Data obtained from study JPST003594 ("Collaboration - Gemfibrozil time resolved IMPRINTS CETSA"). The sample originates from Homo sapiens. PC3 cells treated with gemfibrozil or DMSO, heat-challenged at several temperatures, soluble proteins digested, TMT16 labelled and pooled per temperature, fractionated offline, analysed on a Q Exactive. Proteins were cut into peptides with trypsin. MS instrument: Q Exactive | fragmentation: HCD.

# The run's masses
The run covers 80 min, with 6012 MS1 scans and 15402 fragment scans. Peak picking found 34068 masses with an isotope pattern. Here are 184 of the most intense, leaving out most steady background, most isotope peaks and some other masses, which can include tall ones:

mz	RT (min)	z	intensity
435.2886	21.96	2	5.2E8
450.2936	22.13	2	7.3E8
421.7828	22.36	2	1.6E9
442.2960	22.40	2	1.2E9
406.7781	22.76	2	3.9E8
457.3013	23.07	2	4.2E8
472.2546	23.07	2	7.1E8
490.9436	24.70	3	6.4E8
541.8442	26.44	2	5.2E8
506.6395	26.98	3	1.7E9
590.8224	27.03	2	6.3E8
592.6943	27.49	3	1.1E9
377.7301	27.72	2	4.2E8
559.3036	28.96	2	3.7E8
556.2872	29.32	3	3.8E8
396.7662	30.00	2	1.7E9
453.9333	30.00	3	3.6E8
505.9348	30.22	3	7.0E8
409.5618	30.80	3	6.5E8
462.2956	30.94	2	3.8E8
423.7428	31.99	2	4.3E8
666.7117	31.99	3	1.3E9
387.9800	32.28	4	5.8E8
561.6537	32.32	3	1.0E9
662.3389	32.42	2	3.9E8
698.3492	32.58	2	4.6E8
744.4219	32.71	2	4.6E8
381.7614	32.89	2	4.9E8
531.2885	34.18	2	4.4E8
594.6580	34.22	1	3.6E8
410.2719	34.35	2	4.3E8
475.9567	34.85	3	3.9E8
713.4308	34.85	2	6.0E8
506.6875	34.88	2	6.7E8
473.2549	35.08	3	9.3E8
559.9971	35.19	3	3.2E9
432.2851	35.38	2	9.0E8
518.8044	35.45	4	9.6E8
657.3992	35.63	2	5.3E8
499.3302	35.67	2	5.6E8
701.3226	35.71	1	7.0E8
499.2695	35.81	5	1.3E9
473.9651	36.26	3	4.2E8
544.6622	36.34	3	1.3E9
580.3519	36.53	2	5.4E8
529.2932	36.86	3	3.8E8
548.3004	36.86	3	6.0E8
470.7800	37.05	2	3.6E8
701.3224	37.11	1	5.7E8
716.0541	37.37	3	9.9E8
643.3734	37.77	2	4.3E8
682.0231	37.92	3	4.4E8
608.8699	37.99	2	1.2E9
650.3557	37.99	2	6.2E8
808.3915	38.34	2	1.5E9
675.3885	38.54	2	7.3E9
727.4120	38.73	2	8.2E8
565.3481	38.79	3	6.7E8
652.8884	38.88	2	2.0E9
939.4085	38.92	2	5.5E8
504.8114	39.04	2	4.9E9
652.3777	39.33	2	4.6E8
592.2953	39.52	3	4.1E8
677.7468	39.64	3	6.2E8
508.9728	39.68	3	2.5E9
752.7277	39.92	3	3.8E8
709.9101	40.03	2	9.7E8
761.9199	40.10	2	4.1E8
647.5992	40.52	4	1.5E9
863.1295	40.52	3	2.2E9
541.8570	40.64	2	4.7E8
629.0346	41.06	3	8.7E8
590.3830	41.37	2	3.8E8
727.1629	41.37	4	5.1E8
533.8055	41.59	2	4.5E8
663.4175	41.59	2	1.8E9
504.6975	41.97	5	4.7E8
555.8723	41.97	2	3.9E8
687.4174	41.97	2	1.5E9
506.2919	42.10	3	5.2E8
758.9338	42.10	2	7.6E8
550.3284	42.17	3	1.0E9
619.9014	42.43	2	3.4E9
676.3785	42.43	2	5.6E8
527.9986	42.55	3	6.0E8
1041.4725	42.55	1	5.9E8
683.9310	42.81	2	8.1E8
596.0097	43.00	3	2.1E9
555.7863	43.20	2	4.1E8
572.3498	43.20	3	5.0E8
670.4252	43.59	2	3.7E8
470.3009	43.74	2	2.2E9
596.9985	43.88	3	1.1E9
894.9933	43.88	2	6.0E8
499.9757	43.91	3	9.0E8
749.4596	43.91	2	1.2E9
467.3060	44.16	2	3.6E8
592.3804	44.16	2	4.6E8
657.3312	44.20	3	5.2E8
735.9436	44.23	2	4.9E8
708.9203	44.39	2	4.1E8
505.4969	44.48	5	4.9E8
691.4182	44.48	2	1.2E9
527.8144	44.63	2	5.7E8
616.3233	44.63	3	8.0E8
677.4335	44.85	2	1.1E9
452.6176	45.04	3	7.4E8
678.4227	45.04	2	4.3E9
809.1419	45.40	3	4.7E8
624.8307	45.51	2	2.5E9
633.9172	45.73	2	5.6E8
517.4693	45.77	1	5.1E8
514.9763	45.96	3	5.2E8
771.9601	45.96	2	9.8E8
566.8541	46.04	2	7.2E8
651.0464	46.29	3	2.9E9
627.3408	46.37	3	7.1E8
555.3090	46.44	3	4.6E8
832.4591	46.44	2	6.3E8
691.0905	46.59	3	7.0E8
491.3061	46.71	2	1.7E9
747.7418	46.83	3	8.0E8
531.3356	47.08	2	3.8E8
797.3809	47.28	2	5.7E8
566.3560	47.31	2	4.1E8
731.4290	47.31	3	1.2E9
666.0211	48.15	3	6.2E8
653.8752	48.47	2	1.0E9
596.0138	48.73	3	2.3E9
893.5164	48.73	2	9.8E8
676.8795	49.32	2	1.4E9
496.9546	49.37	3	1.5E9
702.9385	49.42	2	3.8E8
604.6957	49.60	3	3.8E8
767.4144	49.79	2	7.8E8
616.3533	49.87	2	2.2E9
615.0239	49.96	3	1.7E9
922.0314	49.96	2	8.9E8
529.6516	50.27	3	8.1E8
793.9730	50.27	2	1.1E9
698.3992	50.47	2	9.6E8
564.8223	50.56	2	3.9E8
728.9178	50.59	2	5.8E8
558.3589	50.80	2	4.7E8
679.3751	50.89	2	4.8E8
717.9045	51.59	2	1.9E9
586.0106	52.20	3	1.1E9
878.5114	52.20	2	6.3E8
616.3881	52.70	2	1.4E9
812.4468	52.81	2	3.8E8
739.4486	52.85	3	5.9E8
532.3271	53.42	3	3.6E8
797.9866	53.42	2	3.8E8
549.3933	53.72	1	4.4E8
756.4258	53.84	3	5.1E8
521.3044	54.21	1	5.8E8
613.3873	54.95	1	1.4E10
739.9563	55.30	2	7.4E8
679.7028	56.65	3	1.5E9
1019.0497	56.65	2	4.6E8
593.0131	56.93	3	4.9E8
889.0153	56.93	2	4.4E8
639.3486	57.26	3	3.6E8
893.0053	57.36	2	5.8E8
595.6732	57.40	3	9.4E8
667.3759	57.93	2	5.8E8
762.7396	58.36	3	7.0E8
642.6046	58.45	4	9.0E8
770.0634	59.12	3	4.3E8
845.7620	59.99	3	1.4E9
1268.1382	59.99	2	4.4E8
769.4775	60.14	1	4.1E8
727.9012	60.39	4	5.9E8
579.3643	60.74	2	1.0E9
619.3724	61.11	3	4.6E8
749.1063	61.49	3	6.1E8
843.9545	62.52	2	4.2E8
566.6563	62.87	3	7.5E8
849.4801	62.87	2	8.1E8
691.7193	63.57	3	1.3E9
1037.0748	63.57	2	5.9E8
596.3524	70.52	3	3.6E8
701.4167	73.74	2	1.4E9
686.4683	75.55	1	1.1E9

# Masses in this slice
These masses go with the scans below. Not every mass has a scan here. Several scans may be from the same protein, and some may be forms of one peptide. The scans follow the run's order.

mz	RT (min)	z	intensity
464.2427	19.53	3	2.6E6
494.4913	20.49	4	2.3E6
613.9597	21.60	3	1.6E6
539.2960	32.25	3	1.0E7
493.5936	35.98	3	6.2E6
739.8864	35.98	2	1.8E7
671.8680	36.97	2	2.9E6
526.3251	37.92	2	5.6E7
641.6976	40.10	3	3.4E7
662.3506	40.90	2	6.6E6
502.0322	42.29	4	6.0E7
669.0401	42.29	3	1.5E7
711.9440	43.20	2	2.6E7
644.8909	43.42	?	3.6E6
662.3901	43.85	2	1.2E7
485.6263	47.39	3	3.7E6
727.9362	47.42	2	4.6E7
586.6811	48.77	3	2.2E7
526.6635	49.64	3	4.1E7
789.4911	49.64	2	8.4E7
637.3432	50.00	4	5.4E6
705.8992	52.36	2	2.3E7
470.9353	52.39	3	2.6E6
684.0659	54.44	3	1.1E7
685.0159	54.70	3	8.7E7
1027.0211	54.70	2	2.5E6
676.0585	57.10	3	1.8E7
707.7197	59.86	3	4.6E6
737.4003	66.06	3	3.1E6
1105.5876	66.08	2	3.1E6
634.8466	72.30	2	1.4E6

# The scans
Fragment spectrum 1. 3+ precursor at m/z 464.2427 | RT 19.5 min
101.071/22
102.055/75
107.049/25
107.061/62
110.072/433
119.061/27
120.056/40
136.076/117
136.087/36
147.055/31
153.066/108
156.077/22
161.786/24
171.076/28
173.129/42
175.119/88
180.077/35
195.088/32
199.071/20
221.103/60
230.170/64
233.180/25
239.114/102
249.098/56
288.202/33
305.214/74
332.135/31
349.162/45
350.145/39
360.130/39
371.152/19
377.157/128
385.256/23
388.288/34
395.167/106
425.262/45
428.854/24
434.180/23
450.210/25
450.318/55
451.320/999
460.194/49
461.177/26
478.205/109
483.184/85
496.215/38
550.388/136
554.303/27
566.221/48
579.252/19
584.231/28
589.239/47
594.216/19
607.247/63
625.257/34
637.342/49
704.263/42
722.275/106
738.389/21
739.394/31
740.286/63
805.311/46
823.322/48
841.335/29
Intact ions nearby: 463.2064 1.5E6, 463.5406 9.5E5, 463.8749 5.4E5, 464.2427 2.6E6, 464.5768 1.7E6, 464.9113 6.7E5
Top hit: EQHTEDTVK(tmtpro) (firm)
Protein: Leucine-rich repeat flightless-interacting protein 1 (LRRFIP1, Q32MZ4)
Marked peaks: 451.320 (y1); 550.388 (y2); 395.167 (b3); 496.215 (b4); 625.257 (b5); 740.286 (b6); 841.335 (b7); 377.157 (b3-H2O); 478.205 (b4-H2O); 607.247 (b5-H2O); 722.275 (b6-H2O); 823.322 (b7-H2O); 102.055 (a1); 221.103 (int. HT-H2O); 239.114 (int. HT); 483.184 (int. HTED); 101.071 (immonium Q); 110.072 (immonium H); 305.214 (cleaved tag)

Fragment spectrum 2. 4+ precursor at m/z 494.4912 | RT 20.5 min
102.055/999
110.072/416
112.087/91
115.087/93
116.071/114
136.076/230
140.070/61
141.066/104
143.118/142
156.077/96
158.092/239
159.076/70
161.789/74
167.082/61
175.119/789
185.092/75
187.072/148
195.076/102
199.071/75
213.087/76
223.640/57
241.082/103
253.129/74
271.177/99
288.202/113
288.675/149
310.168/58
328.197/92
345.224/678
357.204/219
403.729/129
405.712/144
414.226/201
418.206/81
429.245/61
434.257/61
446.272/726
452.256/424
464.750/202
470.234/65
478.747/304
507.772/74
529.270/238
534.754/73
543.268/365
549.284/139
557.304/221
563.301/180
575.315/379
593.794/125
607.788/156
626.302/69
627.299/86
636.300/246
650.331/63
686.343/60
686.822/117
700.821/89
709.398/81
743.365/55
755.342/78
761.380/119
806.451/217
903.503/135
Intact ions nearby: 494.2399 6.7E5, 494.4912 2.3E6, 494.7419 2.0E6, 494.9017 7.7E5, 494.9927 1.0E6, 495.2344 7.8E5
Top hit: (tmtpro)-RDHNEEEGEETGLR (firm)
Protein: Leucine-rich repeat flightless-interacting protein 1 (LRRFIP1, Q32MZ4)
Marked peaks: 175.119 (y1); 288.202 (y2); 345.224 (y3); 446.272 (y4); 223.640 (y4^2+); 575.315 (y5); 761.380 (y7); 288.675 (b2^2+); 357.204 (b3^2+); 414.226 (b4^2+); 478.747 (b5^2+); 543.268 (b6^2+); 607.788 (b7^2+); 636.300 (b8^2+); 700.821 (b9^2+); 158.092 (y1-NH3); 271.177 (y2-NH3); 328.197 (y3-NH3); 429.245 (y4-NH3); 557.304 (y5-H2O); 686.343 (y6-H2O); 743.365 (y7-H2O); 405.712 (b4-NH3^2+); 470.234 (b5-NH3^2+); 534.754 (b6-NH3^2+); 627.299 (b8-H2O^2+); 141.066 (int. TG-H2O); 159.076 (int. TG); 187.072 (int. EG); 102.055 (immonium E); 110.072 (immonium H); 112.087 (immonium R-NH3)

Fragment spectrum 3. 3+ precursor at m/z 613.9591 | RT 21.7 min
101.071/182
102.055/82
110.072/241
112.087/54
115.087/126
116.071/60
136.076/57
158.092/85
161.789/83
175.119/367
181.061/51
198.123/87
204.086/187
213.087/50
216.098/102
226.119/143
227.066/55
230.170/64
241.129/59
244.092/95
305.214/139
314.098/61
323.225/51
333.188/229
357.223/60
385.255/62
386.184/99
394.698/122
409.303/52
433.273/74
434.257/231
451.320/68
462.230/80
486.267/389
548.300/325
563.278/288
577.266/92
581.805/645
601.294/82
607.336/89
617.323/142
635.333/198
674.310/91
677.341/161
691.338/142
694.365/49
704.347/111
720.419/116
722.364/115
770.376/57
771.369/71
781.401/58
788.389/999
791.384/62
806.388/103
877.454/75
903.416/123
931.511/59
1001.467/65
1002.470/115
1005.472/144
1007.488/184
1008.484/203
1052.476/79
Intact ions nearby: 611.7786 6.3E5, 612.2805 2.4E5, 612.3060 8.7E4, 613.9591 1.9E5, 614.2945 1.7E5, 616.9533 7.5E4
Top hit: (tmtpro)-ENSSSQDPQTEGTR (firm)
Protein: Poliovirus receptor (PVR, P15151)
Marked peaks: 175.119 (y1); 333.188 (y3); 462.230 (y4); 563.278 (y5); 691.338 (y6); 788.389 (y7); 394.698 (y7^2+); 903.416 (y8); 434.257 (b1); 548.300 (b2); 635.333 (b3); 722.364 (b4); 1052.476 (b7); 158.092 (y1-NH3); 674.310 (y6-NH3); 770.376 (y7-H2O); 771.369 (y7-NH3); 386.184 (y7-NH3^2+); 617.323 (b3-H2O); 704.347 (b4-H2O); 791.384 (b5-H2O); 607.336 (a3); 694.365 (a4); 198.123 (int. PQ-CO); 213.087 (int. DP); 216.098 (int. SQ); 226.119 (int. PQ); 244.092 (int. QD); 101.071 (immonium Q); 102.055 (immonium E); 112.087 (immonium R-NH3); 305.214 (cleaved tag)

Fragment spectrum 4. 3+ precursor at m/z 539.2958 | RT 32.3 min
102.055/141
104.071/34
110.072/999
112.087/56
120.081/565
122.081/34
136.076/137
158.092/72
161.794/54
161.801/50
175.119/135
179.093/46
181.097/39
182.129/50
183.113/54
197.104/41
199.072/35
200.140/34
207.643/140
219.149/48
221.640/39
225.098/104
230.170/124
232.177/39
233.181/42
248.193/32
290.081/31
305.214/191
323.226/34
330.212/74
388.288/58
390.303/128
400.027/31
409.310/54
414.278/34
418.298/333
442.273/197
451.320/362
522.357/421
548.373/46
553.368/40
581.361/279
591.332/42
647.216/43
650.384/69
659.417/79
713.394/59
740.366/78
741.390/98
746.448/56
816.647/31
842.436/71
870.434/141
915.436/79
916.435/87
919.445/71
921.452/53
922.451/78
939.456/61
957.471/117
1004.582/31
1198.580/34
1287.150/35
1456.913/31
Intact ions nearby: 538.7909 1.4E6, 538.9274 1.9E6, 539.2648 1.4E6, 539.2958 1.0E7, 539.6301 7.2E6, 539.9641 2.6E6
Top hit: (tmtpro)-LYC(cam)ESHAK(tmtpro) (firm)
Protein: PDZ and LIM domain protein 4 (PDLIM4, P50479)
Marked peaks: 451.320 (y1); 522.357 (y2); 659.417 (y3); 330.212 (y3^2+); 746.448 (y4); 1198.580 (y7); 418.298 (b1); 581.361 (b2); 741.390 (b3); 870.434 (b4); 957.471 (b5); 939.456 (b5-H2O); 390.303 (a1); 553.368 (a2); 713.394 (a3); 842.436 (a4); 197.104 (int. SH-CO); 225.098 (int. SH); 290.081 (int. C(cam)E); 102.055 (immonium E); 110.072 (immonium H); 136.076 (immonium Y); 305.214 (cleaved tag)

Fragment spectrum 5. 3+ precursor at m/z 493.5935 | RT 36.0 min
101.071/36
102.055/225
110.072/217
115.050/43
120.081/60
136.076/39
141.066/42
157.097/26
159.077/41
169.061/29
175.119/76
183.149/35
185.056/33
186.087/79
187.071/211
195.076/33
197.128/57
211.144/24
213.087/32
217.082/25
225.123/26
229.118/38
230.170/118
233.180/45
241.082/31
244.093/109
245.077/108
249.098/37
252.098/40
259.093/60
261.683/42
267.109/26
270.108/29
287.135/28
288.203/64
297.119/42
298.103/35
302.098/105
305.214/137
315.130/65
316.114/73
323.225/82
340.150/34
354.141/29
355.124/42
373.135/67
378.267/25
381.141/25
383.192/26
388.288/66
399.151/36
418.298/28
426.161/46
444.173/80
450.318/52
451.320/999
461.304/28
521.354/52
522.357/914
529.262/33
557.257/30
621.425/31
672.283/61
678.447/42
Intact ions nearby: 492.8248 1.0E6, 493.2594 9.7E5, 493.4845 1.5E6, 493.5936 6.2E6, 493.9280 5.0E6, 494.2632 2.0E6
Top hit: AGGEELDEGVAK(tmtpro) (firm)
Protein: Leucine-rich repeat flightless-interacting protein 1 (LRRFIP1, Q32MZ4)
Marked peaks: 451.320 (y1); 522.357 (y2); 261.683 (y2^2+); 621.425 (y3); 678.447 (y4); 186.087 (b3); 315.130 (b4); 444.173 (b5); 557.257 (b6); 672.283 (b7); 297.119 (b4-H2O); 426.161 (b5-H2O); 101.071 (a2); 287.135 (a4); 529.262 (a6); 115.050 (int. GG); 157.097 (int. GV); 159.077 (int. GE-CO); 169.061 (int. GE-H2O); 187.071 (int. GE); 217.082 (int. DE-CO); 229.118 (int. LD); 241.082 (int. EE-H2O); 244.093 (int. GGE); 245.077 (int. DE); 259.093 (int. EE); 298.103 (int. GEE-H2O); 302.098 (int. DEG); 316.114 (int. GEE); 373.135 (int. GGEE); 102.055 (immonium E); 305.214 (cleaved tag)

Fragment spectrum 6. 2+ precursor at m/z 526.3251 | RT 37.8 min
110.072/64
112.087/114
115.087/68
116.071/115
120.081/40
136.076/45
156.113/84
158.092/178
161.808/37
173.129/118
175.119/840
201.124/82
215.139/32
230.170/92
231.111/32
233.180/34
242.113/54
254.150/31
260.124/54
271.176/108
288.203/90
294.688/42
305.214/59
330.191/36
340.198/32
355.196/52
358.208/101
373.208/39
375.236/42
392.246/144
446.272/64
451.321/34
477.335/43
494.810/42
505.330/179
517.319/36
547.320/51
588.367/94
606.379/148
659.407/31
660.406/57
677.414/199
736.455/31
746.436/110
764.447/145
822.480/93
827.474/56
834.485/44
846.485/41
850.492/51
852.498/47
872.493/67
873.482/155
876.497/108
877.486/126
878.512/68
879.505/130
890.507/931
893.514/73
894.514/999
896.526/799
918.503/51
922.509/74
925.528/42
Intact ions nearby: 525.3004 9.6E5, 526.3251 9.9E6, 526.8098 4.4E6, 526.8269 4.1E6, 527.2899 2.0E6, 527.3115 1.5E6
Top hit: (tmtpro)-SITASLR (firm)
Protein: Tubulin alpha-1B chain (TUBA1B, P68363) (or a close relative)
Marked peaks: 175.119 (y1); 288.203 (y2); 375.236 (y3); 446.272 (y4); 547.320 (y5); 660.406 (y6); 392.246 (b1); 505.330 (b2); 606.379 (b3); 677.414 (b4); 764.447 (b5); 158.092 (y1-NH3); 271.176 (y2-NH3); 358.208 (y3-NH3); 588.367 (b3-H2O); 659.407 (b4-H2O); 746.436 (b5-H2O); 477.335 (a2); 736.455 (a5); 517.319 (precursor-H2O^2+); 242.113 (int. TAS-H2O); 260.124 (int. TAS); 373.208 (int. ITAS); 112.087 (immonium R-NH3); 305.214 (cleaved tag)

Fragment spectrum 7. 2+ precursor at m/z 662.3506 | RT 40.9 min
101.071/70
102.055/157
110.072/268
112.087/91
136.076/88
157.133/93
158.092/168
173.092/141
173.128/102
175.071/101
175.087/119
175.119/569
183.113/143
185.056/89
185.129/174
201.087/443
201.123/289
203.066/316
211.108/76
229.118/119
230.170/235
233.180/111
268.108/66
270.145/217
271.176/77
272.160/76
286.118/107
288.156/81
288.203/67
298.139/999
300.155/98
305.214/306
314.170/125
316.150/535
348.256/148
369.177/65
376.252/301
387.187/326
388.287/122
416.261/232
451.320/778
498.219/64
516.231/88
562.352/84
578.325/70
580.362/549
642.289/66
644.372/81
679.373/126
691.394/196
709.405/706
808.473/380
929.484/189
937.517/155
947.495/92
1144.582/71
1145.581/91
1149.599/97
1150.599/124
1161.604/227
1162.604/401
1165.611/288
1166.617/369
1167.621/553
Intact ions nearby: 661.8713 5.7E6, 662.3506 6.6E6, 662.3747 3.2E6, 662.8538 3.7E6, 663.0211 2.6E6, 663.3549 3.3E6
Top hit: DSLAEVEEK(tmtpro) (firm)
Protein: Leucine-rich repeat flightless-interacting protein 1 (LRRFIP1, Q32MZ4)
Marked peaks: 451.320 (y1); 580.362 (y2); 709.405 (y3); 808.473 (y4); 937.517 (y5); 203.066 (b2); 316.150 (b3); 387.187 (b4); 516.231 (b5); 562.352 (y2-H2O); 691.394 (y3-H2O); 185.056 (b2-H2O); 298.139 (b3-H2O); 369.177 (b4-H2O); 498.219 (b5-H2O); 175.071 (a2); 288.156 (a3); 157.133 (int. LA-CO); 173.092 (int. AE-CO); 173.128 (int. SL-CO); 183.113 (int. SL-H2O); 185.129 (int. LA); 201.087 (int. AE); 201.123 (int. SL); 211.108 (int. EV-H2O); 229.118 (int. EV); 272.160 (int. SLA); 300.155 (int. AEV); 314.170 (int. LAE); 102.055 (immonium E); 305.214 (cleaved tag)

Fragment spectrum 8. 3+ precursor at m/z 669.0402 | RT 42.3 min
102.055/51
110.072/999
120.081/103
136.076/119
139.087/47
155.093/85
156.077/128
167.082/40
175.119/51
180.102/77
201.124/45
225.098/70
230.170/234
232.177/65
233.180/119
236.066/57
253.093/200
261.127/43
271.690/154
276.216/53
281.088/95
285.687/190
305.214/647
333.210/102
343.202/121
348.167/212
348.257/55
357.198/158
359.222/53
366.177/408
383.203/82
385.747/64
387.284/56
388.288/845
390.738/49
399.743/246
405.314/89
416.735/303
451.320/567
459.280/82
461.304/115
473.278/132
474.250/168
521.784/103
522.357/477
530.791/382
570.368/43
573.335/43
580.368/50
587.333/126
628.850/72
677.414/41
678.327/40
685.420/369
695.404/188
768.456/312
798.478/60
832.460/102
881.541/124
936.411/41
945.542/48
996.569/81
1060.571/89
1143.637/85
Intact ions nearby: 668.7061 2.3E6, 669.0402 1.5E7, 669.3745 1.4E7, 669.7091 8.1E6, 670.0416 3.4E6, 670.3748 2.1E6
Top hit: LDHK(tmtpro)FDLM(ox)YAK(tmtpro) (firm)
Protein: Tubulin alpha-1B chain (TUBA1B, P68363) (or a close relative)
Marked peaks: 451.320 (y1); 522.357 (y2); 685.420 (y3); 832.460 (y4); 416.735 (y4^2+); 366.177 (b3); 798.478 (b4); 399.743 (b4^2+); 945.542 (b5); 473.278 (b5^2+); 1060.571 (b6); 530.791 (b6^2+); 587.333 (b7^2+); 768.456 (y4-CH4SO); 881.541 (y5-CH4SO); 996.569 (y6-CH4SO); 1143.637 (y7-CH4SO); 348.167 (b3-H2O); 390.738 (b4-H2O^2+); 521.784 (b6-H2O^2+); 201.124 (a2); 225.098 (int. DH-CO); 253.093 (int. DH); 261.127 (int. LM(ox)); 570.368 (int. HK(tmtpro)); 695.404 (int. K(tmtpro)FD); 110.072 (immonium H); 120.081 (immonium F); 136.076 (immonium Y); 305.214 (cleaved tag)

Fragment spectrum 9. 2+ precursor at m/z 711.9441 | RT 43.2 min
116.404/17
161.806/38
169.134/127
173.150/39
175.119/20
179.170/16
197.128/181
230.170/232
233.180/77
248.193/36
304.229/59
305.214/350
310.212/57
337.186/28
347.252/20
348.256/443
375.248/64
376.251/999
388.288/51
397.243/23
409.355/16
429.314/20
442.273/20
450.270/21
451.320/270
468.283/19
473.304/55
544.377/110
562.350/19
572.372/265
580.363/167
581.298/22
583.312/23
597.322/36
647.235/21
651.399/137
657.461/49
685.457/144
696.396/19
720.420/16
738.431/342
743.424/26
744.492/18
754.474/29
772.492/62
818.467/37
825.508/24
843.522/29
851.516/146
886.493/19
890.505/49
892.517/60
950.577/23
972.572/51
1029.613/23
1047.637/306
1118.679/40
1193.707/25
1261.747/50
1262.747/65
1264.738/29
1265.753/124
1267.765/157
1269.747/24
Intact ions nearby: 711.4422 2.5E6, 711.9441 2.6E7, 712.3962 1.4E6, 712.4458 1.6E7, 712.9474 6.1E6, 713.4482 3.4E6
Top hit: (tmtpro)-APVISAEK(tmtpro) (firm)
Protein: Tubulin alpha-1B chain (TUBA1B, P68363) (or a close relative)
Marked peaks: 451.320 (y1); 580.363 (y2); 651.399 (y3); 738.431 (y4); 851.516 (y5); 950.577 (y6); 1047.637 (y7); 376.251 (b1); 473.304 (b2); 572.372 (b3); 685.457 (b4); 772.492 (b5); 843.522 (b6); 972.572 (b7); 562.350 (y2-H2O); 720.420 (y4-H2O); 754.474 (b5-H2O); 825.508 (b6-H2O); 348.256 (a1); 544.377 (a3); 657.461 (a4); 744.492 (a5); 169.134 (int. PV-CO); 197.128 (int. PV); 310.212 (int. PVI); 397.243 (int. PVIS); 468.283 (int. PVISA); 597.322 (int. PVISAE); 305.214 (cleaved tag)

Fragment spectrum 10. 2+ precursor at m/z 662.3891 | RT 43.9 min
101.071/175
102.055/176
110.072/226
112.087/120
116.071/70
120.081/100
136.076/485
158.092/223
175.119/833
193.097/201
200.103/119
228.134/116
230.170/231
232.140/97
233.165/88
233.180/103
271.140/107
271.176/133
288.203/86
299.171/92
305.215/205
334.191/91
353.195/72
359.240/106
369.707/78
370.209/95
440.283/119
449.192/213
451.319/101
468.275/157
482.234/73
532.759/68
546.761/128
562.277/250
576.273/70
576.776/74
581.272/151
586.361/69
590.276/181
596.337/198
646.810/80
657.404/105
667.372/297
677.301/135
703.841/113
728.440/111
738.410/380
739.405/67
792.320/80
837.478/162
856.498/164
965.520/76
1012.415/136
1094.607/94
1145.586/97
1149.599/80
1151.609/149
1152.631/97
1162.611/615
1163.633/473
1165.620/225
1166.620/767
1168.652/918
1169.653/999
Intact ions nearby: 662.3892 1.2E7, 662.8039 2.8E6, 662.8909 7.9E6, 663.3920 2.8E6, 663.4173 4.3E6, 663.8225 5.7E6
Top hit: (tmtpro)-YQAAVQALR (firm)
Protein: Serine hydroxymethyltransferase, cytosolic (SHMT1, P34896)
Marked peaks: 175.119 (y1); 288.203 (y2); 359.240 (y3); 586.361 (y5); 657.404 (y6); 728.440 (y7); 856.498 (y8); 468.275 (b1); 596.337 (b2); 667.372 (b3); 738.410 (b4); 837.478 (b5); 158.092 (y1-NH3); 271.176 (y2-NH3); 440.283 (a1); 271.140 (int. QAA); 299.171 (int. AVQ); 370.209 (int. QAAV); 101.071 (immonium Q); 112.087 (immonium R-NH3); 136.076 (immonium Y); 305.215 (cleaved tag)

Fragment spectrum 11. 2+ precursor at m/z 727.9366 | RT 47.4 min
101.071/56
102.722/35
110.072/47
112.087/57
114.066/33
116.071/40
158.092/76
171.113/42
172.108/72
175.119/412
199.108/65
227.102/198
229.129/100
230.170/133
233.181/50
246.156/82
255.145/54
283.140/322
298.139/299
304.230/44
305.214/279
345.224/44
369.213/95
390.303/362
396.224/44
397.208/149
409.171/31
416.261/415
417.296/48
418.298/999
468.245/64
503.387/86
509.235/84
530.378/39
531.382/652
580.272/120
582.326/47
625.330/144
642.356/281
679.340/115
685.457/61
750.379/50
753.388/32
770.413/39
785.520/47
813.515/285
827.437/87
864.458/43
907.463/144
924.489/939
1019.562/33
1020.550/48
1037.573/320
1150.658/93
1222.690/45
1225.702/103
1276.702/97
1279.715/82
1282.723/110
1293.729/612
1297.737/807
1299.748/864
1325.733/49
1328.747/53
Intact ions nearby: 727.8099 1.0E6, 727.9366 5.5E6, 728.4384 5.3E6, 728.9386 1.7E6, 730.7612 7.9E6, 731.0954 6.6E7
Top hit: (tmtpro)-LLPGQPEAVAR (firm)
Protein: Glutathione synthetase (GSS, P48637)
Marked peaks: 175.119 (y1); 246.156 (y2); 345.224 (y3); 416.261 (y4); 642.356 (y6); 770.413 (y7); 827.437 (y8); 924.489 (y9); 1037.573 (y10); 418.298 (b1); 531.382 (b2); 685.457 (b4); 813.515 (b5); 158.092 (y1-NH3); 229.129 (y2-NH3); 625.330 (y6-NH3); 753.388 (y7-NH3); 907.463 (y9-NH3); 1019.562 (y10-H2O); 1020.550 (y10-NH3); 390.303 (a1); 503.387 (a2); 785.520 (a5); 171.113 (int. AV); 199.108 (int. PE-CO); 227.102 (int. PE); 283.140 (int. PGQ); 298.139 (int. PEA); 396.224 (int. LPGQ); 397.208 (int. PEAV); 468.245 (int. PEAVA); 509.235 (int. PGQPE); 580.272 (int. PGQPEA); 101.071 (immonium Q); 112.087 (immonium R-NH3); 305.214 (cleaved tag)

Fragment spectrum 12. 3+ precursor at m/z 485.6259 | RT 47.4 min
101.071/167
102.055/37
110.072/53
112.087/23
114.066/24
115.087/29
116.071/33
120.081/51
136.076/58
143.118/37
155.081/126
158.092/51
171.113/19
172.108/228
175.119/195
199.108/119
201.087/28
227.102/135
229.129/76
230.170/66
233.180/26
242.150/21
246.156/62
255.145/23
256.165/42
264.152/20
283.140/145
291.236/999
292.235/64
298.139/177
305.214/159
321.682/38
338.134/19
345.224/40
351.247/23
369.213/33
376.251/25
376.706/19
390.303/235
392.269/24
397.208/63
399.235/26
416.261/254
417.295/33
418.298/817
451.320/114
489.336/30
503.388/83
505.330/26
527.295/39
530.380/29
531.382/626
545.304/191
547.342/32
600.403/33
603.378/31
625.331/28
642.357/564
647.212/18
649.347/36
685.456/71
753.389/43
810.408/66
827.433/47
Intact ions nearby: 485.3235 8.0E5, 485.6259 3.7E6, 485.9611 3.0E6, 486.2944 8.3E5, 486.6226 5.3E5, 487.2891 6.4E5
Same neutral mass as scan 11, at another charge and at about the same time. Shared peaks include that scan's b2, b4, y1, y2, y3, y4, y6 and y8.
Top hit: (tmtpro)-LLPGQPEAVAR (firm)
Protein: Glutathione synthetase (GSS, P48637)
Marked peaks: 175.119 (y1); 246.156 (y2); 345.224 (y3); 416.261 (y4); 545.304 (y5); 642.357 (y6); 321.682 (y6^2+); 827.433 (y8); 418.298 (b1); 531.382 (b2); 685.456 (b4); 158.092 (y1-NH3); 229.129 (y2-NH3); 399.235 (y4-NH3); 527.295 (y5-H2O); 264.152 (y5-H2O^2+); 625.331 (y6-NH3); 753.389 (y7-NH3); 376.706 (y7-H2O^2+); 810.408 (y8-NH3); 390.303 (a1); 503.388 (a2); 143.118 (int. AV-CO); 155.081 (int. PG); 171.113 (int. AV); 199.108 (int. PE-CO); 201.087 (int. EA); 227.102 (int. PE); 242.150 (int. AVA); 283.140 (int. PGQ); 298.139 (int. PEA); 397.208 (int. PEAV); 101.071 (immonium Q); 102.055 (immonium E); 112.087 (immonium R-NH3); 305.214 (cleaved tag)

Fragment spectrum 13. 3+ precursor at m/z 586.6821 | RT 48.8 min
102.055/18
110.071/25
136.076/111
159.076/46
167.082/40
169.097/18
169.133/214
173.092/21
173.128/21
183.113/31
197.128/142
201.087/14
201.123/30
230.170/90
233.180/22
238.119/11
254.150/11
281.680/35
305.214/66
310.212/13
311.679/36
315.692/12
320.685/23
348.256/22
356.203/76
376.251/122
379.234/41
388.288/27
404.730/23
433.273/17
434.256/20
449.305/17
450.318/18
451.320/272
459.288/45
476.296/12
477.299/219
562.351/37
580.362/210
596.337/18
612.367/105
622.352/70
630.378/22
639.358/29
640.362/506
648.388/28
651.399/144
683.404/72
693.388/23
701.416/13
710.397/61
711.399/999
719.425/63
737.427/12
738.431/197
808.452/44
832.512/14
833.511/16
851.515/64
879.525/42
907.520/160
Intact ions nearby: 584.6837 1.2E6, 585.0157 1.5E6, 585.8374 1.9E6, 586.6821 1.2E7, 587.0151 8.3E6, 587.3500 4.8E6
Relative to scan 9, the neutral mass is about 335.15 Da heavier. Recurring here: that scan's b1, y1, y2, y3, y4 and y5. Shifted by that mass: scan 9's b2 to 808.452 (b5 here), b3 to 907.520 (b6 here).
Top hit: (tmtpro)-ATYAPVISAEK(tmtpro) (firm)
Protein: Tubulin alpha-1B chain (TUBA1B, P68363) (or a close relative)
Marked peaks: 451.320 (y1); 580.362 (y2); 651.399 (y3); 738.431 (y4); 851.515 (y5); 376.251 (b1); 477.299 (b2); 640.362 (b3); 711.399 (b4); 808.452 (b5); 907.520 (b6); 562.351 (y2-H2O); 281.680 (y2-H2O^2+); 833.511 (y5-H2O); 459.288 (b2-H2O); 622.352 (b3-H2O); 693.388 (b4-H2O); 348.256 (a1); 449.305 (a2); 612.367 (a3); 683.404 (a4); 879.525 (a6); 159.076 (int. SA); 169.097 (int. AP); 169.133 (int. PV-CO); 173.092 (int. AE-CO); 173.128 (int. IS-CO); 183.113 (int. IS-H2O); 197.128 (int. PV); 201.087 (int. AE); 201.123 (int. IS); 310.212 (int. PVI); 102.055 (immonium E); 136.076 (immonium Y); 305.214 (cleaved tag)

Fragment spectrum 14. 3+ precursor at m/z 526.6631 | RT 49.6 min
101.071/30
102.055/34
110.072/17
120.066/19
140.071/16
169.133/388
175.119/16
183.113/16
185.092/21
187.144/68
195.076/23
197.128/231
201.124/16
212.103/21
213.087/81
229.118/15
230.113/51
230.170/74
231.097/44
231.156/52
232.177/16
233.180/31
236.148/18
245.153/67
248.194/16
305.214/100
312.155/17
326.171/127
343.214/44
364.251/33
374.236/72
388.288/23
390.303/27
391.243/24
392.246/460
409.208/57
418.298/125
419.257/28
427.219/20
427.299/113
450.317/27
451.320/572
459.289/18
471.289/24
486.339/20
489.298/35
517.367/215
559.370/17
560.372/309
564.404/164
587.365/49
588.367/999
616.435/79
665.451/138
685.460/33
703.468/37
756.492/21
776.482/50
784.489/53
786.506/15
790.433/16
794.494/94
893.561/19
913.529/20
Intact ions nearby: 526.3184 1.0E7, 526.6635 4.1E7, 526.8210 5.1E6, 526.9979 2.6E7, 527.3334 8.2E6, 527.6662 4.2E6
Top hit: (tmtpro)-SPVPVETLK(tmtpro) (firm)
Protein: Leucine-rich repeat flightless-interacting protein 1 (LRRFIP1, Q32MZ4)
Marked peaks: 451.320 (y1); 564.404 (y2); 665.451 (y3); 794.494 (y4); 893.561 (y5); 392.246 (b1); 489.298 (b2); 588.367 (b3); 784.489 (b5); 913.529 (b6); 776.482 (y4-H2O); 471.289 (b2-H2O); 364.251 (a1); 560.372 (a3); 756.492 (a5); 169.133 (int. PV-CO); 197.128 (int. PV); 201.124 (int. VE-CO); 213.087 (int. ET-H2O); 229.118 (int. VE); 231.097 (int. ET); 326.171 (int. PVE); 427.219 (int. PVET); 102.055 (immonium E); 305.214 (cleaved tag)

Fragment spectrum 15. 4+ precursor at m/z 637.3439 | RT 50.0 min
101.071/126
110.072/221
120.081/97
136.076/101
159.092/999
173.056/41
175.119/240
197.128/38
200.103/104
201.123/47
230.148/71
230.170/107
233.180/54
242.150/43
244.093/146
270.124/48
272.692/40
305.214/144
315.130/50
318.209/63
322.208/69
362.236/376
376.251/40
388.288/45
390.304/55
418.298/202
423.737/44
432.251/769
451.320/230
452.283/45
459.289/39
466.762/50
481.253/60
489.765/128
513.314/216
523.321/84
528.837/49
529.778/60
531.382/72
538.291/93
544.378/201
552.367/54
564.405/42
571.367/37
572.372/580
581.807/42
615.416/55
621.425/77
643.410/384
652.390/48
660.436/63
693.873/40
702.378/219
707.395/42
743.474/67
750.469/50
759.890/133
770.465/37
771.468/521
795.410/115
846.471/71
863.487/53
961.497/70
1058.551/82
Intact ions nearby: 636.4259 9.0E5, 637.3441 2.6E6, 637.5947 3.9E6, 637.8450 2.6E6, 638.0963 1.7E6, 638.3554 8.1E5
Top hit: (tmtpro)-GPIAQWADGAISPN(deam)GHRPQLR (firm)
Protein: WASH complex subunit 2A (WASHC2A, Q641Q2) (or a close relative)
Marked peaks: 175.119 (y1); 513.314 (y4); 432.251 (y7^2+); 489.765 (y8^2+); 538.291 (y9^2+); 581.807 (y10^2+); 702.378 (y13^2+); 759.890 (y14^2+); 795.410 (y15^2+); 362.236 (b1); 459.289 (b2); 572.372 (b3); 643.410 (b4); 771.468 (b5); 652.390 (y5-NH3); 846.471 (y7-NH3); 423.737 (y7-NH3^2+); 961.497 (y8-NH3); 481.253 (y8-NH3^2+); 1058.551 (y9-NH3); 529.778 (y9-NH3^2+); 544.378 (a3); 615.416 (a4); 743.474 (a5); 173.056 (int. DG); 200.103 (int. AQ); 201.123 (int. IS); 242.150 (int. QL); 244.093 (int. ADG); 315.130 (int. ADGA); 101.071 (immonium Q); 110.072 (immonium H); 159.092 (immonium W); 305.214 (cleaved tag)

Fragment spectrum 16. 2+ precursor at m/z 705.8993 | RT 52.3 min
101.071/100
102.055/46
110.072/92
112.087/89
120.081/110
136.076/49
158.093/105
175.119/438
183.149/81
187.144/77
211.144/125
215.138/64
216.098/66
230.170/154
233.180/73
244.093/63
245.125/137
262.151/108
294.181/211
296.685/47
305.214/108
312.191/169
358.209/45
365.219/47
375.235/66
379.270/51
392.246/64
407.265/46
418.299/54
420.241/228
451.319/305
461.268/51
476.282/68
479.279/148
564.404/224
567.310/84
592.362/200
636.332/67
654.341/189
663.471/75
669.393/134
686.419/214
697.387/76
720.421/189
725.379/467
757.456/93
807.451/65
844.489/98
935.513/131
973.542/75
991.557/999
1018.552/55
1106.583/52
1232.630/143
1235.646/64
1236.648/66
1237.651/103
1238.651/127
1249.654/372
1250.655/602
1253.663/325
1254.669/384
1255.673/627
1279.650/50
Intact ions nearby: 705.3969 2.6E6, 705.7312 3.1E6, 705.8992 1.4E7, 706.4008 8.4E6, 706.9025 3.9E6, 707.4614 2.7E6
Top hit: (tmtpro)-DFSAPLTISR (firm)
Protein: PDZ and LIM domain protein 4 (PDLIM4, P50479)
Marked peaks: 175.119 (y1); 262.151 (y2); 375.235 (y3); 476.282 (y4); 686.419 (y6); 757.456 (y7); 844.489 (y8); 991.557 (y9); 420.241 (b1); 567.310 (b2); 654.341 (b3); 725.379 (b4); 935.513 (b6); 158.093 (y1-NH3); 245.125 (y2-NH3); 358.209 (y3-NH3); 669.393 (y6-NH3); 973.542 (y9-H2O); 636.332 (b3-H2O); 1018.552 (b7-H2O); 392.246 (a1); 697.387 (precursor-NH3^2+); 183.149 (int. PL-CO); 187.144 (int. LT-CO); 211.144 (int. PL); 215.138 (int. LT); 294.181 (int. PLT-H2O); 312.191 (int. PLT); 112.087 (immonium R-NH3); 120.081 (immonium F); 305.214 (cleaved tag)

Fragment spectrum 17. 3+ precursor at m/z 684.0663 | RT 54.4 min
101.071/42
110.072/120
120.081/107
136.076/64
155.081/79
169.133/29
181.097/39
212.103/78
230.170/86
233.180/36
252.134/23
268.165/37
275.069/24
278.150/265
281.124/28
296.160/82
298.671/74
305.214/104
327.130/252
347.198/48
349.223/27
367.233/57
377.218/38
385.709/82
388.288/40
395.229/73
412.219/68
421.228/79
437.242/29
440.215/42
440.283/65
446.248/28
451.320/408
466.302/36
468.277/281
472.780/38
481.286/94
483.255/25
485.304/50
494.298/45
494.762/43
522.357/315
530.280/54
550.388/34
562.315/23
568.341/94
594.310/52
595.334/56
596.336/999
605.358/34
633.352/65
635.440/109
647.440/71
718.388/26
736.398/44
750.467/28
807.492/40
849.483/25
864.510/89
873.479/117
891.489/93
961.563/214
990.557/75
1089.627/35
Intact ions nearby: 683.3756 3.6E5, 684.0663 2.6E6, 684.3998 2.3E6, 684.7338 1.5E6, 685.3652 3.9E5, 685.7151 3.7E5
Top hit: (tmtpro)-YQPPTVVPGGDLAK(tmtpro) (firm)
Protein: Tubulin alpha-1B chain (TUBA1B, P68363) (or a close relative)
Marked peaks: 451.320 (y1); 522.357 (y2); 635.440 (y3); 750.467 (y4); 807.492 (y5); 864.510 (y6); 961.563 (y7); 481.286 (y7^2+); 468.277 (b1); 596.336 (b2); 891.489 (b5); 990.557 (b6); 1089.627 (b7); 873.479 (b5-H2O); 440.283 (a1); 568.341 (a2); 155.081 (int. PG); 212.103 (int. PGG); 278.150 (int. PPT-H2O); 296.160 (int. PPT); 327.130 (int. PGGD); 395.229 (int. PPTV); 440.215 (int. PGGDL); 494.298 (int. PPTVV); 101.071 (immonium Q); 136.076 (immonium Y); 305.214 (cleaved tag)

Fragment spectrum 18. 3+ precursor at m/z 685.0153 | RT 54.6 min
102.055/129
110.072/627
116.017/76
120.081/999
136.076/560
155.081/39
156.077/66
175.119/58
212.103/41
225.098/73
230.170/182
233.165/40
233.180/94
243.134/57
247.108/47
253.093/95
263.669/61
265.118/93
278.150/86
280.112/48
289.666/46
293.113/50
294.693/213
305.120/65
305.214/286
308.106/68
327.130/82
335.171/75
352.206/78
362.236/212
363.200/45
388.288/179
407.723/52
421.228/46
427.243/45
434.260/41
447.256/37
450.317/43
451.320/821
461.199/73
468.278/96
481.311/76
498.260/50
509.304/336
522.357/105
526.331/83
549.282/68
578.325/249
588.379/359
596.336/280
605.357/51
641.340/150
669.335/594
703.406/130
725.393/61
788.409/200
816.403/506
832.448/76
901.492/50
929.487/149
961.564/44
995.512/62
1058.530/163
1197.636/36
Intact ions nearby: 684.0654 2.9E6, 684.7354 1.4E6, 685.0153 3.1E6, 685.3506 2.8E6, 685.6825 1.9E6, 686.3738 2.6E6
Top hit: (tmtpro)-GFC(cam)FLEYEDHK(tmtpro) (firm)
Protein: Heterogeneous nuclear ribonucleoprotein Q (SYNCRIP, O60506) (or a close relative)
Marked peaks: 451.320 (y1); 588.379 (y2); 294.693 (y2^2+); 703.406 (y3); 352.206 (y3^2+); 832.448 (y4); 995.512 (y5); 498.260 (y5^2+); 362.236 (b1); 509.304 (b2); 669.335 (b3); 816.403 (b4); 929.487 (b5); 1058.530 (b6); 407.723 (y4-H2O^2+); 481.311 (a2); 641.340 (a3); 788.409 (a4); 901.492 (a5); 225.098 (int. DH-CO); 243.134 (int. LE); 253.093 (int. DH); 265.118 (int. EY-CO); 280.112 (int. FC(cam)-CO); 293.113 (int. EY); 308.106 (int. FC(cam)); 102.055 (immonium E); 110.072 (immonium H); 120.081 (immonium F); 136.076 (immonium Y); 305.214 (cleaved tag)

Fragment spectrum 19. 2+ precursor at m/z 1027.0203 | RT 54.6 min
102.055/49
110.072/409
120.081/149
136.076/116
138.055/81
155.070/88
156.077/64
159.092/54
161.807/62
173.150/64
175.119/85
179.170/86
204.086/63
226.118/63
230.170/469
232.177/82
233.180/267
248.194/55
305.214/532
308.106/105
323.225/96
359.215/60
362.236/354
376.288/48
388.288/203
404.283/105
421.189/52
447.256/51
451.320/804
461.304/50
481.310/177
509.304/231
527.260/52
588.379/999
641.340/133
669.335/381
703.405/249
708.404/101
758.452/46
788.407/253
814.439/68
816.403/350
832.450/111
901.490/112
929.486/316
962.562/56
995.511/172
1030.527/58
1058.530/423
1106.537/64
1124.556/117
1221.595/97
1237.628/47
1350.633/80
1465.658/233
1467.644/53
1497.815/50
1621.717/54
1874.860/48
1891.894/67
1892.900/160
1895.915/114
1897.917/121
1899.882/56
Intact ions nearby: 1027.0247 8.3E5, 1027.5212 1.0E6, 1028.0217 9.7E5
Same neutral mass as scan 18, in a different charge state and at about the same time. The peaks in common include that scan's b4, b5, b6, y1, y2, y3, y4 and y5.
Top hit: (tmtpro)-GFC(cam)FLEYEDHK(tmtpro) (firm)
Protein: Heterogeneous nuclear ribonucleoprotein Q (SYNCRIP, O60506) (or a close relative)
Marked peaks: 451.320 (y1); 588.379 (y2); 703.405 (y3); 832.450 (y4); 995.511 (y5); 1124.556 (y6); 1237.628 (y7); 362.236 (b1); 509.304 (b2); 669.335 (b3); 816.403 (b4); 929.486 (b5); 1058.530 (b6); 1221.595 (b7); 1350.633 (b8); 1465.658 (b9); 814.439 (y4-H2O); 1106.537 (y6-H2O); 481.310 (a2); 641.340 (a3); 788.407 (a4); 901.490 (a5); 308.106 (int. FC(cam)); 421.189 (int. C(cam)FL); 102.055 (immonium E); 110.072 (immonium H); 120.081 (immonium F); 136.076 (immonium Y); 305.214 (cleaved tag)

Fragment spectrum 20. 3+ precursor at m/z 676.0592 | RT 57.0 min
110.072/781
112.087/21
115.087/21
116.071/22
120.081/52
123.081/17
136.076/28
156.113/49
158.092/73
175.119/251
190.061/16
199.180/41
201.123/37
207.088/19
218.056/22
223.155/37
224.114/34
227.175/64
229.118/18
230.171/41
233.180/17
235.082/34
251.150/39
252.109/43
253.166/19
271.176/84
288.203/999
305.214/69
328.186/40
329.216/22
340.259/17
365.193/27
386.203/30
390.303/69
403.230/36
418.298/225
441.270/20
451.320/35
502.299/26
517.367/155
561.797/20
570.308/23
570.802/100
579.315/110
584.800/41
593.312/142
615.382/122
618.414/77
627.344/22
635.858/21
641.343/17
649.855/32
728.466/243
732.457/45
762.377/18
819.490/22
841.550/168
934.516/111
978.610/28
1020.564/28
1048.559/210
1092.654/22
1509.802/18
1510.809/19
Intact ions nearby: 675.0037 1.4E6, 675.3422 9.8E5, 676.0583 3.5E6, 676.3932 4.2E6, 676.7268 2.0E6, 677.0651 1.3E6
Top hit: (tmtpro)-IVTGGSDNHLILVDLR (firm)
Protein: Serine hydroxymethyltransferase, cytosolic (SHMT1, P34896)
Marked peaks: 175.119 (y1); 288.203 (y2); 403.230 (y3); 502.299 (y4); 615.382 (y5); 728.466 (y6); 841.550 (y7); 978.610 (y8); 1092.654 (y9); 1509.802 (y14); 418.298 (b1); 517.367 (b2); 618.414 (b3); 732.457 (b5); 819.490 (b6); 934.516 (b7); 1048.559 (b8); 593.312 (b9^2+); 649.855 (b10^2+); 158.092 (y1-NH3); 271.176 (y2-NH3); 386.203 (y3-NH3); 584.800 (b9-NH3^2+); 641.343 (b10-NH3^2+); 390.303 (a1); 1020.564 (a8); 199.180 (int. LI-CO); 201.123 (int. VT); 223.155 (int. HL-CO); 224.114 (int. NH-CO); 227.175 (int. LI); 229.118 (int. DL); 251.150 (int. HL); 252.109 (int. NH); 328.186 (int. LVD); 340.259 (int. LIL); 365.193 (int. NHL); 441.270 (int. ILVD); 110.072 (immonium H); 112.087 (immonium R-NH3); 305.214 (cleaved tag); 1510.809 (y14 13C)

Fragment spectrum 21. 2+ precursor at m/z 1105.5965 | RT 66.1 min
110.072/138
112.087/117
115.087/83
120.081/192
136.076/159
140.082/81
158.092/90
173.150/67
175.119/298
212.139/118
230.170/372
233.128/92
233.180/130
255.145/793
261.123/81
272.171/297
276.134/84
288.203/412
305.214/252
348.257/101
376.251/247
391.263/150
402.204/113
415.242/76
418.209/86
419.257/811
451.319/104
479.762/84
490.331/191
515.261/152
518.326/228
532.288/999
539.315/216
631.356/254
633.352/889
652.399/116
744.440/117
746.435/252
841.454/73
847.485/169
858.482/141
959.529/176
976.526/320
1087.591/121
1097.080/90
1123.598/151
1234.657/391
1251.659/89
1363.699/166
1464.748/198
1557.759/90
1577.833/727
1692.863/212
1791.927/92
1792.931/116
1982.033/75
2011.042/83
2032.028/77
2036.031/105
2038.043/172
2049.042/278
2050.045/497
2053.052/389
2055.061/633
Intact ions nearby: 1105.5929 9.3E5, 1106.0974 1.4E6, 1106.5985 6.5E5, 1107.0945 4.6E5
Top hit: (tmtpro)-NVDLTEFQTNLVPYPR (firm)
Protein: Tubulin alpha-1B chain (TUBA1B, P68363) (or a close relative)
Marked peaks: 175.119 (y1); 272.171 (y2); 532.288 (y4); 631.356 (y5); 744.440 (y6); 858.482 (y7); 959.529 (y8); 1087.591 (y9); 1234.657 (y10); 1363.699 (y11); 1464.748 (y12); 1577.833 (y13); 1692.863 (y14); 1791.927 (y15); 419.257 (b1); 518.326 (b2); 633.352 (b3); 746.435 (b4); 847.485 (b5); 976.526 (b6); 1123.598 (b7); 1251.659 (b8); 158.092 (y1-NH3); 255.145 (y2-NH3); 418.209 (y3-NH3); 515.261 (y4-NH3); 841.454 (y7-NH3); 391.263 (a1); 490.331 (a2); 1097.080 (precursor-NH3^2+); 233.128 (int. PY-CO); 261.123 (int. PY); 276.134 (int. FQ); 112.087 (immonium R-NH3); 120.081 (immonium F); 136.076 (immonium Y); 305.214 (cleaved tag); 1792.931 (y15 13C)

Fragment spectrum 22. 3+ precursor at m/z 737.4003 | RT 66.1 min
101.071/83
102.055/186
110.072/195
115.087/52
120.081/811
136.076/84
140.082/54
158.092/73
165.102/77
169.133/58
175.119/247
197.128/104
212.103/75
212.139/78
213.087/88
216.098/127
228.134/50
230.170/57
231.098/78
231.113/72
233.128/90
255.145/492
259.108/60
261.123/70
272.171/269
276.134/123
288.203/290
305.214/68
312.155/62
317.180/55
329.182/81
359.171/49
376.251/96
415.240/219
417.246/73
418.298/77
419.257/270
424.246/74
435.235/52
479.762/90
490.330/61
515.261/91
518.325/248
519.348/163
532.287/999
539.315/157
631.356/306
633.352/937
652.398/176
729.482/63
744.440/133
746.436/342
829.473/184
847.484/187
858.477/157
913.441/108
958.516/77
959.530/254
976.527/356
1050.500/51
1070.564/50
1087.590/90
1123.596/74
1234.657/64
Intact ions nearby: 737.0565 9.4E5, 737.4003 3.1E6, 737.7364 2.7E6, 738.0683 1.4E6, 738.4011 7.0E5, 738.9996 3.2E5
Same neutral mass as scan 21, at another charge and at about the same time. Recurring here: that scan's y2, y4, y5, y6, y7, y8, y9 and y10.
Top hit: (tmtpro)-NVDLTEFQTNLVPYPR (firm)
Protein: Tubulin alpha-1B chain (TUBA1B, P68363) (or a close relative)
Marked peaks: 175.119 (y1); 272.171 (y2); 435.235 (y3); 532.287 (y4); 631.356 (y5); 744.440 (y6); 858.477 (y7); 959.530 (y8); 1087.590 (y9); 1234.657 (y10); 419.257 (b1); 518.325 (b2); 633.352 (b3); 746.436 (b4); 847.484 (b5); 976.527 (b6); 1123.596 (b7); 158.092 (y1-NH3); 255.145 (y2-NH3); 515.261 (y4-NH3); 1070.564 (y9-NH3); 829.473 (b5-H2O); 958.516 (b6-H2O); 490.330 (a2); 169.133 (int. VP-CO); 197.128 (int. VP); 213.087 (int. TE-H2O); 216.098 (int. TN); 228.134 (int. NL); 231.098 (int. TE); 233.128 (int. PY-CO); 261.123 (int. PY); 276.134 (int. FQ); 329.182 (int. TNL); 101.071 (immonium Q); 102.055 (immonium E); 120.081 (immonium F); 136.076 (immonium Y); 305.214 (cleaved tag)

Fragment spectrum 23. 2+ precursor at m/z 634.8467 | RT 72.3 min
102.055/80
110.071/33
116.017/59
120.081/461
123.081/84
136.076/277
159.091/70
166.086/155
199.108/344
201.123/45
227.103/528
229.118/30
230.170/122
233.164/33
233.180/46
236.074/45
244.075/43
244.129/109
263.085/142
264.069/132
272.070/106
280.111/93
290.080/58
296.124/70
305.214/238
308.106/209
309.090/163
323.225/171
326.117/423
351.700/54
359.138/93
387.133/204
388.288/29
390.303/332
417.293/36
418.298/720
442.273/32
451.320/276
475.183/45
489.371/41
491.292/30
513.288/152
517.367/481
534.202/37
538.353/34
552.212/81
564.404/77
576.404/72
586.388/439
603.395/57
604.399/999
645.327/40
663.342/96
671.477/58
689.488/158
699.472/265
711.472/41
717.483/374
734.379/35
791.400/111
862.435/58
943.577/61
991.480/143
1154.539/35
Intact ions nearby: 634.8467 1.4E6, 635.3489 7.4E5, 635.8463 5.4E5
Top hit: (tmtpro)-IVSLPEC(cam)F (firm)
Protein: Omega-amidase NIT2 (NIT2, Q9NQR4)
Marked peaks: 166.086 (y1); 326.117 (y2); 552.212 (y4); 418.298 (b1); 517.367 (b2); 604.399 (b3); 717.483 (b4); 943.577 (b6); 308.106 (y2-H2O); 534.202 (y4-H2O); 586.388 (b3-H2O); 699.472 (b4-H2O); 390.303 (a1); 489.371 (a2); 576.404 (a3); 689.488 (a4); 199.108 (int. PE-CO); 201.123 (int. SL); 227.103 (int. PE); 272.070 (int. EC(cam)-H2O); 290.080 (int. EC(cam)); 387.133 (int. PEC(cam)); 102.055 (immonium E); 120.081 (immonium F); 305.214 (cleaved tag)

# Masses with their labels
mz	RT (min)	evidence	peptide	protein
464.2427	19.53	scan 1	EQHTEDTVK(tmtpro)	LRRFIP1
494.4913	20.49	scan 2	(tmtpro)-RDHNEEEGEETGLR	LRRFIP1
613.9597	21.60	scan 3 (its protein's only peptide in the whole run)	(tmtpro)-ENSSSQDPQTEGTR	PVR (rests on one peptide)
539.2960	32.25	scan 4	(tmtpro)-LYC(cam)ESHAK(tmtpro)	PDLIM4
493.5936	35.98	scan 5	AGGEELDEGVAK(tmtpro)	LRRFIP1
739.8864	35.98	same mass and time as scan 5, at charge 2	AGGEELDEGVAK(tmtpro)	LRRFIP1
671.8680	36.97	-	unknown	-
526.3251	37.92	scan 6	(tmtpro)-SITASLR	TUBA1B (or a close relative)
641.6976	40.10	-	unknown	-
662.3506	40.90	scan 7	DSLAEVEEK(tmtpro)	LRRFIP1
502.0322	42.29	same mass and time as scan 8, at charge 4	LDHK(tmtpro)FDLM(ox)YAK(tmtpro)	TUBA1B (or a close relative)
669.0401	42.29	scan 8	LDHK(tmtpro)FDLM(ox)YAK(tmtpro)	TUBA1B (or a close relative)
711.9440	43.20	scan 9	(tmtpro)-APVISAEK(tmtpro)	TUBA1B (or a close relative)
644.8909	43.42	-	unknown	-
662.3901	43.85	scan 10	(tmtpro)-YQAAVQALR	SHMT1
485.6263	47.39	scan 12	(tmtpro)-LLPGQPEAVAR	GSS
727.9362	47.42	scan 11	(tmtpro)-LLPGQPEAVAR	GSS
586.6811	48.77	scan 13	(tmtpro)-ATYAPVISAEK(tmtpro)	TUBA1B (or a close relative)
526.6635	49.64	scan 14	(tmtpro)-SPVPVETLK(tmtpro)	LRRFIP1
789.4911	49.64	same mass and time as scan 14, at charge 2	(tmtpro)-SPVPVETLK(tmtpro)	LRRFIP1
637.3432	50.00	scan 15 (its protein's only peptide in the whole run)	(tmtpro)-GPIAQWADGAISPN(deam)GHRPQLR	WASHC2A (or a close relative) (rests on one peptide)
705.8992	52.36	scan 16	(tmtpro)-DFSAPLTISR	PDLIM4
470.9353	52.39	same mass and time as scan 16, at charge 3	(tmtpro)-DFSAPLTISR	PDLIM4
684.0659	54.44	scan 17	(tmtpro)-YQPPTVVPGGDLAK(tmtpro)	TUBA1B (or a close relative)
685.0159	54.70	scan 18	(tmtpro)-GFC(cam)FLEYEDHK(tmtpro)	SYNCRIP (or a close relative)
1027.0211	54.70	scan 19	(tmtpro)-GFC(cam)FLEYEDHK(tmtpro)	SYNCRIP (or a close relative)
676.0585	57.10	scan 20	(tmtpro)-IVTGGSDNHLILVDLR	SHMT1
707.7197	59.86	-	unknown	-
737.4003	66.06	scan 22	(tmtpro)-NVDLTEFQTNLVPYPR	TUBA1B (or a close relative)
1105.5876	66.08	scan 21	(tmtpro)-NVDLTEFQTNLVPYPR	TUBA1B (or a close relative)
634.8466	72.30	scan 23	(tmtpro)-IVSLPEC(cam)F	NIT2

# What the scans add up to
- Scans 1, 2, 5, 7 and 14: 5 peptides of Leucine-rich repeat flightless-interacting protein 1 (LRRFIP1, Q32MZ4). These scans cover residues 162-170, 324-332, 496-509, 581-589 and 691-702 of its 808 residues.
- Scans 4 and 16: 2 peptides of PDZ and LIM domain protein 4 (PDLIM4, P50479). These scans cover residues 22-31 and 300-307 of its 330 residues.
- Scans 6, 8, 9, 13, 17, 21 and 22: 6 peptides of Tubulin alpha-1B chain (TUBA1B, P68363). These scans cover residues 237-243, 249-264, 270-280, 357-370 and 391-401 of its 451 residues. Each could also come from a close relative.
- Scans 10 and 20: 2 peptides of Serine hydroxymethyltransferase, cytosolic (SHMT1, P34896). These scans cover residues 349-364 and 457-465 of its 483 residues.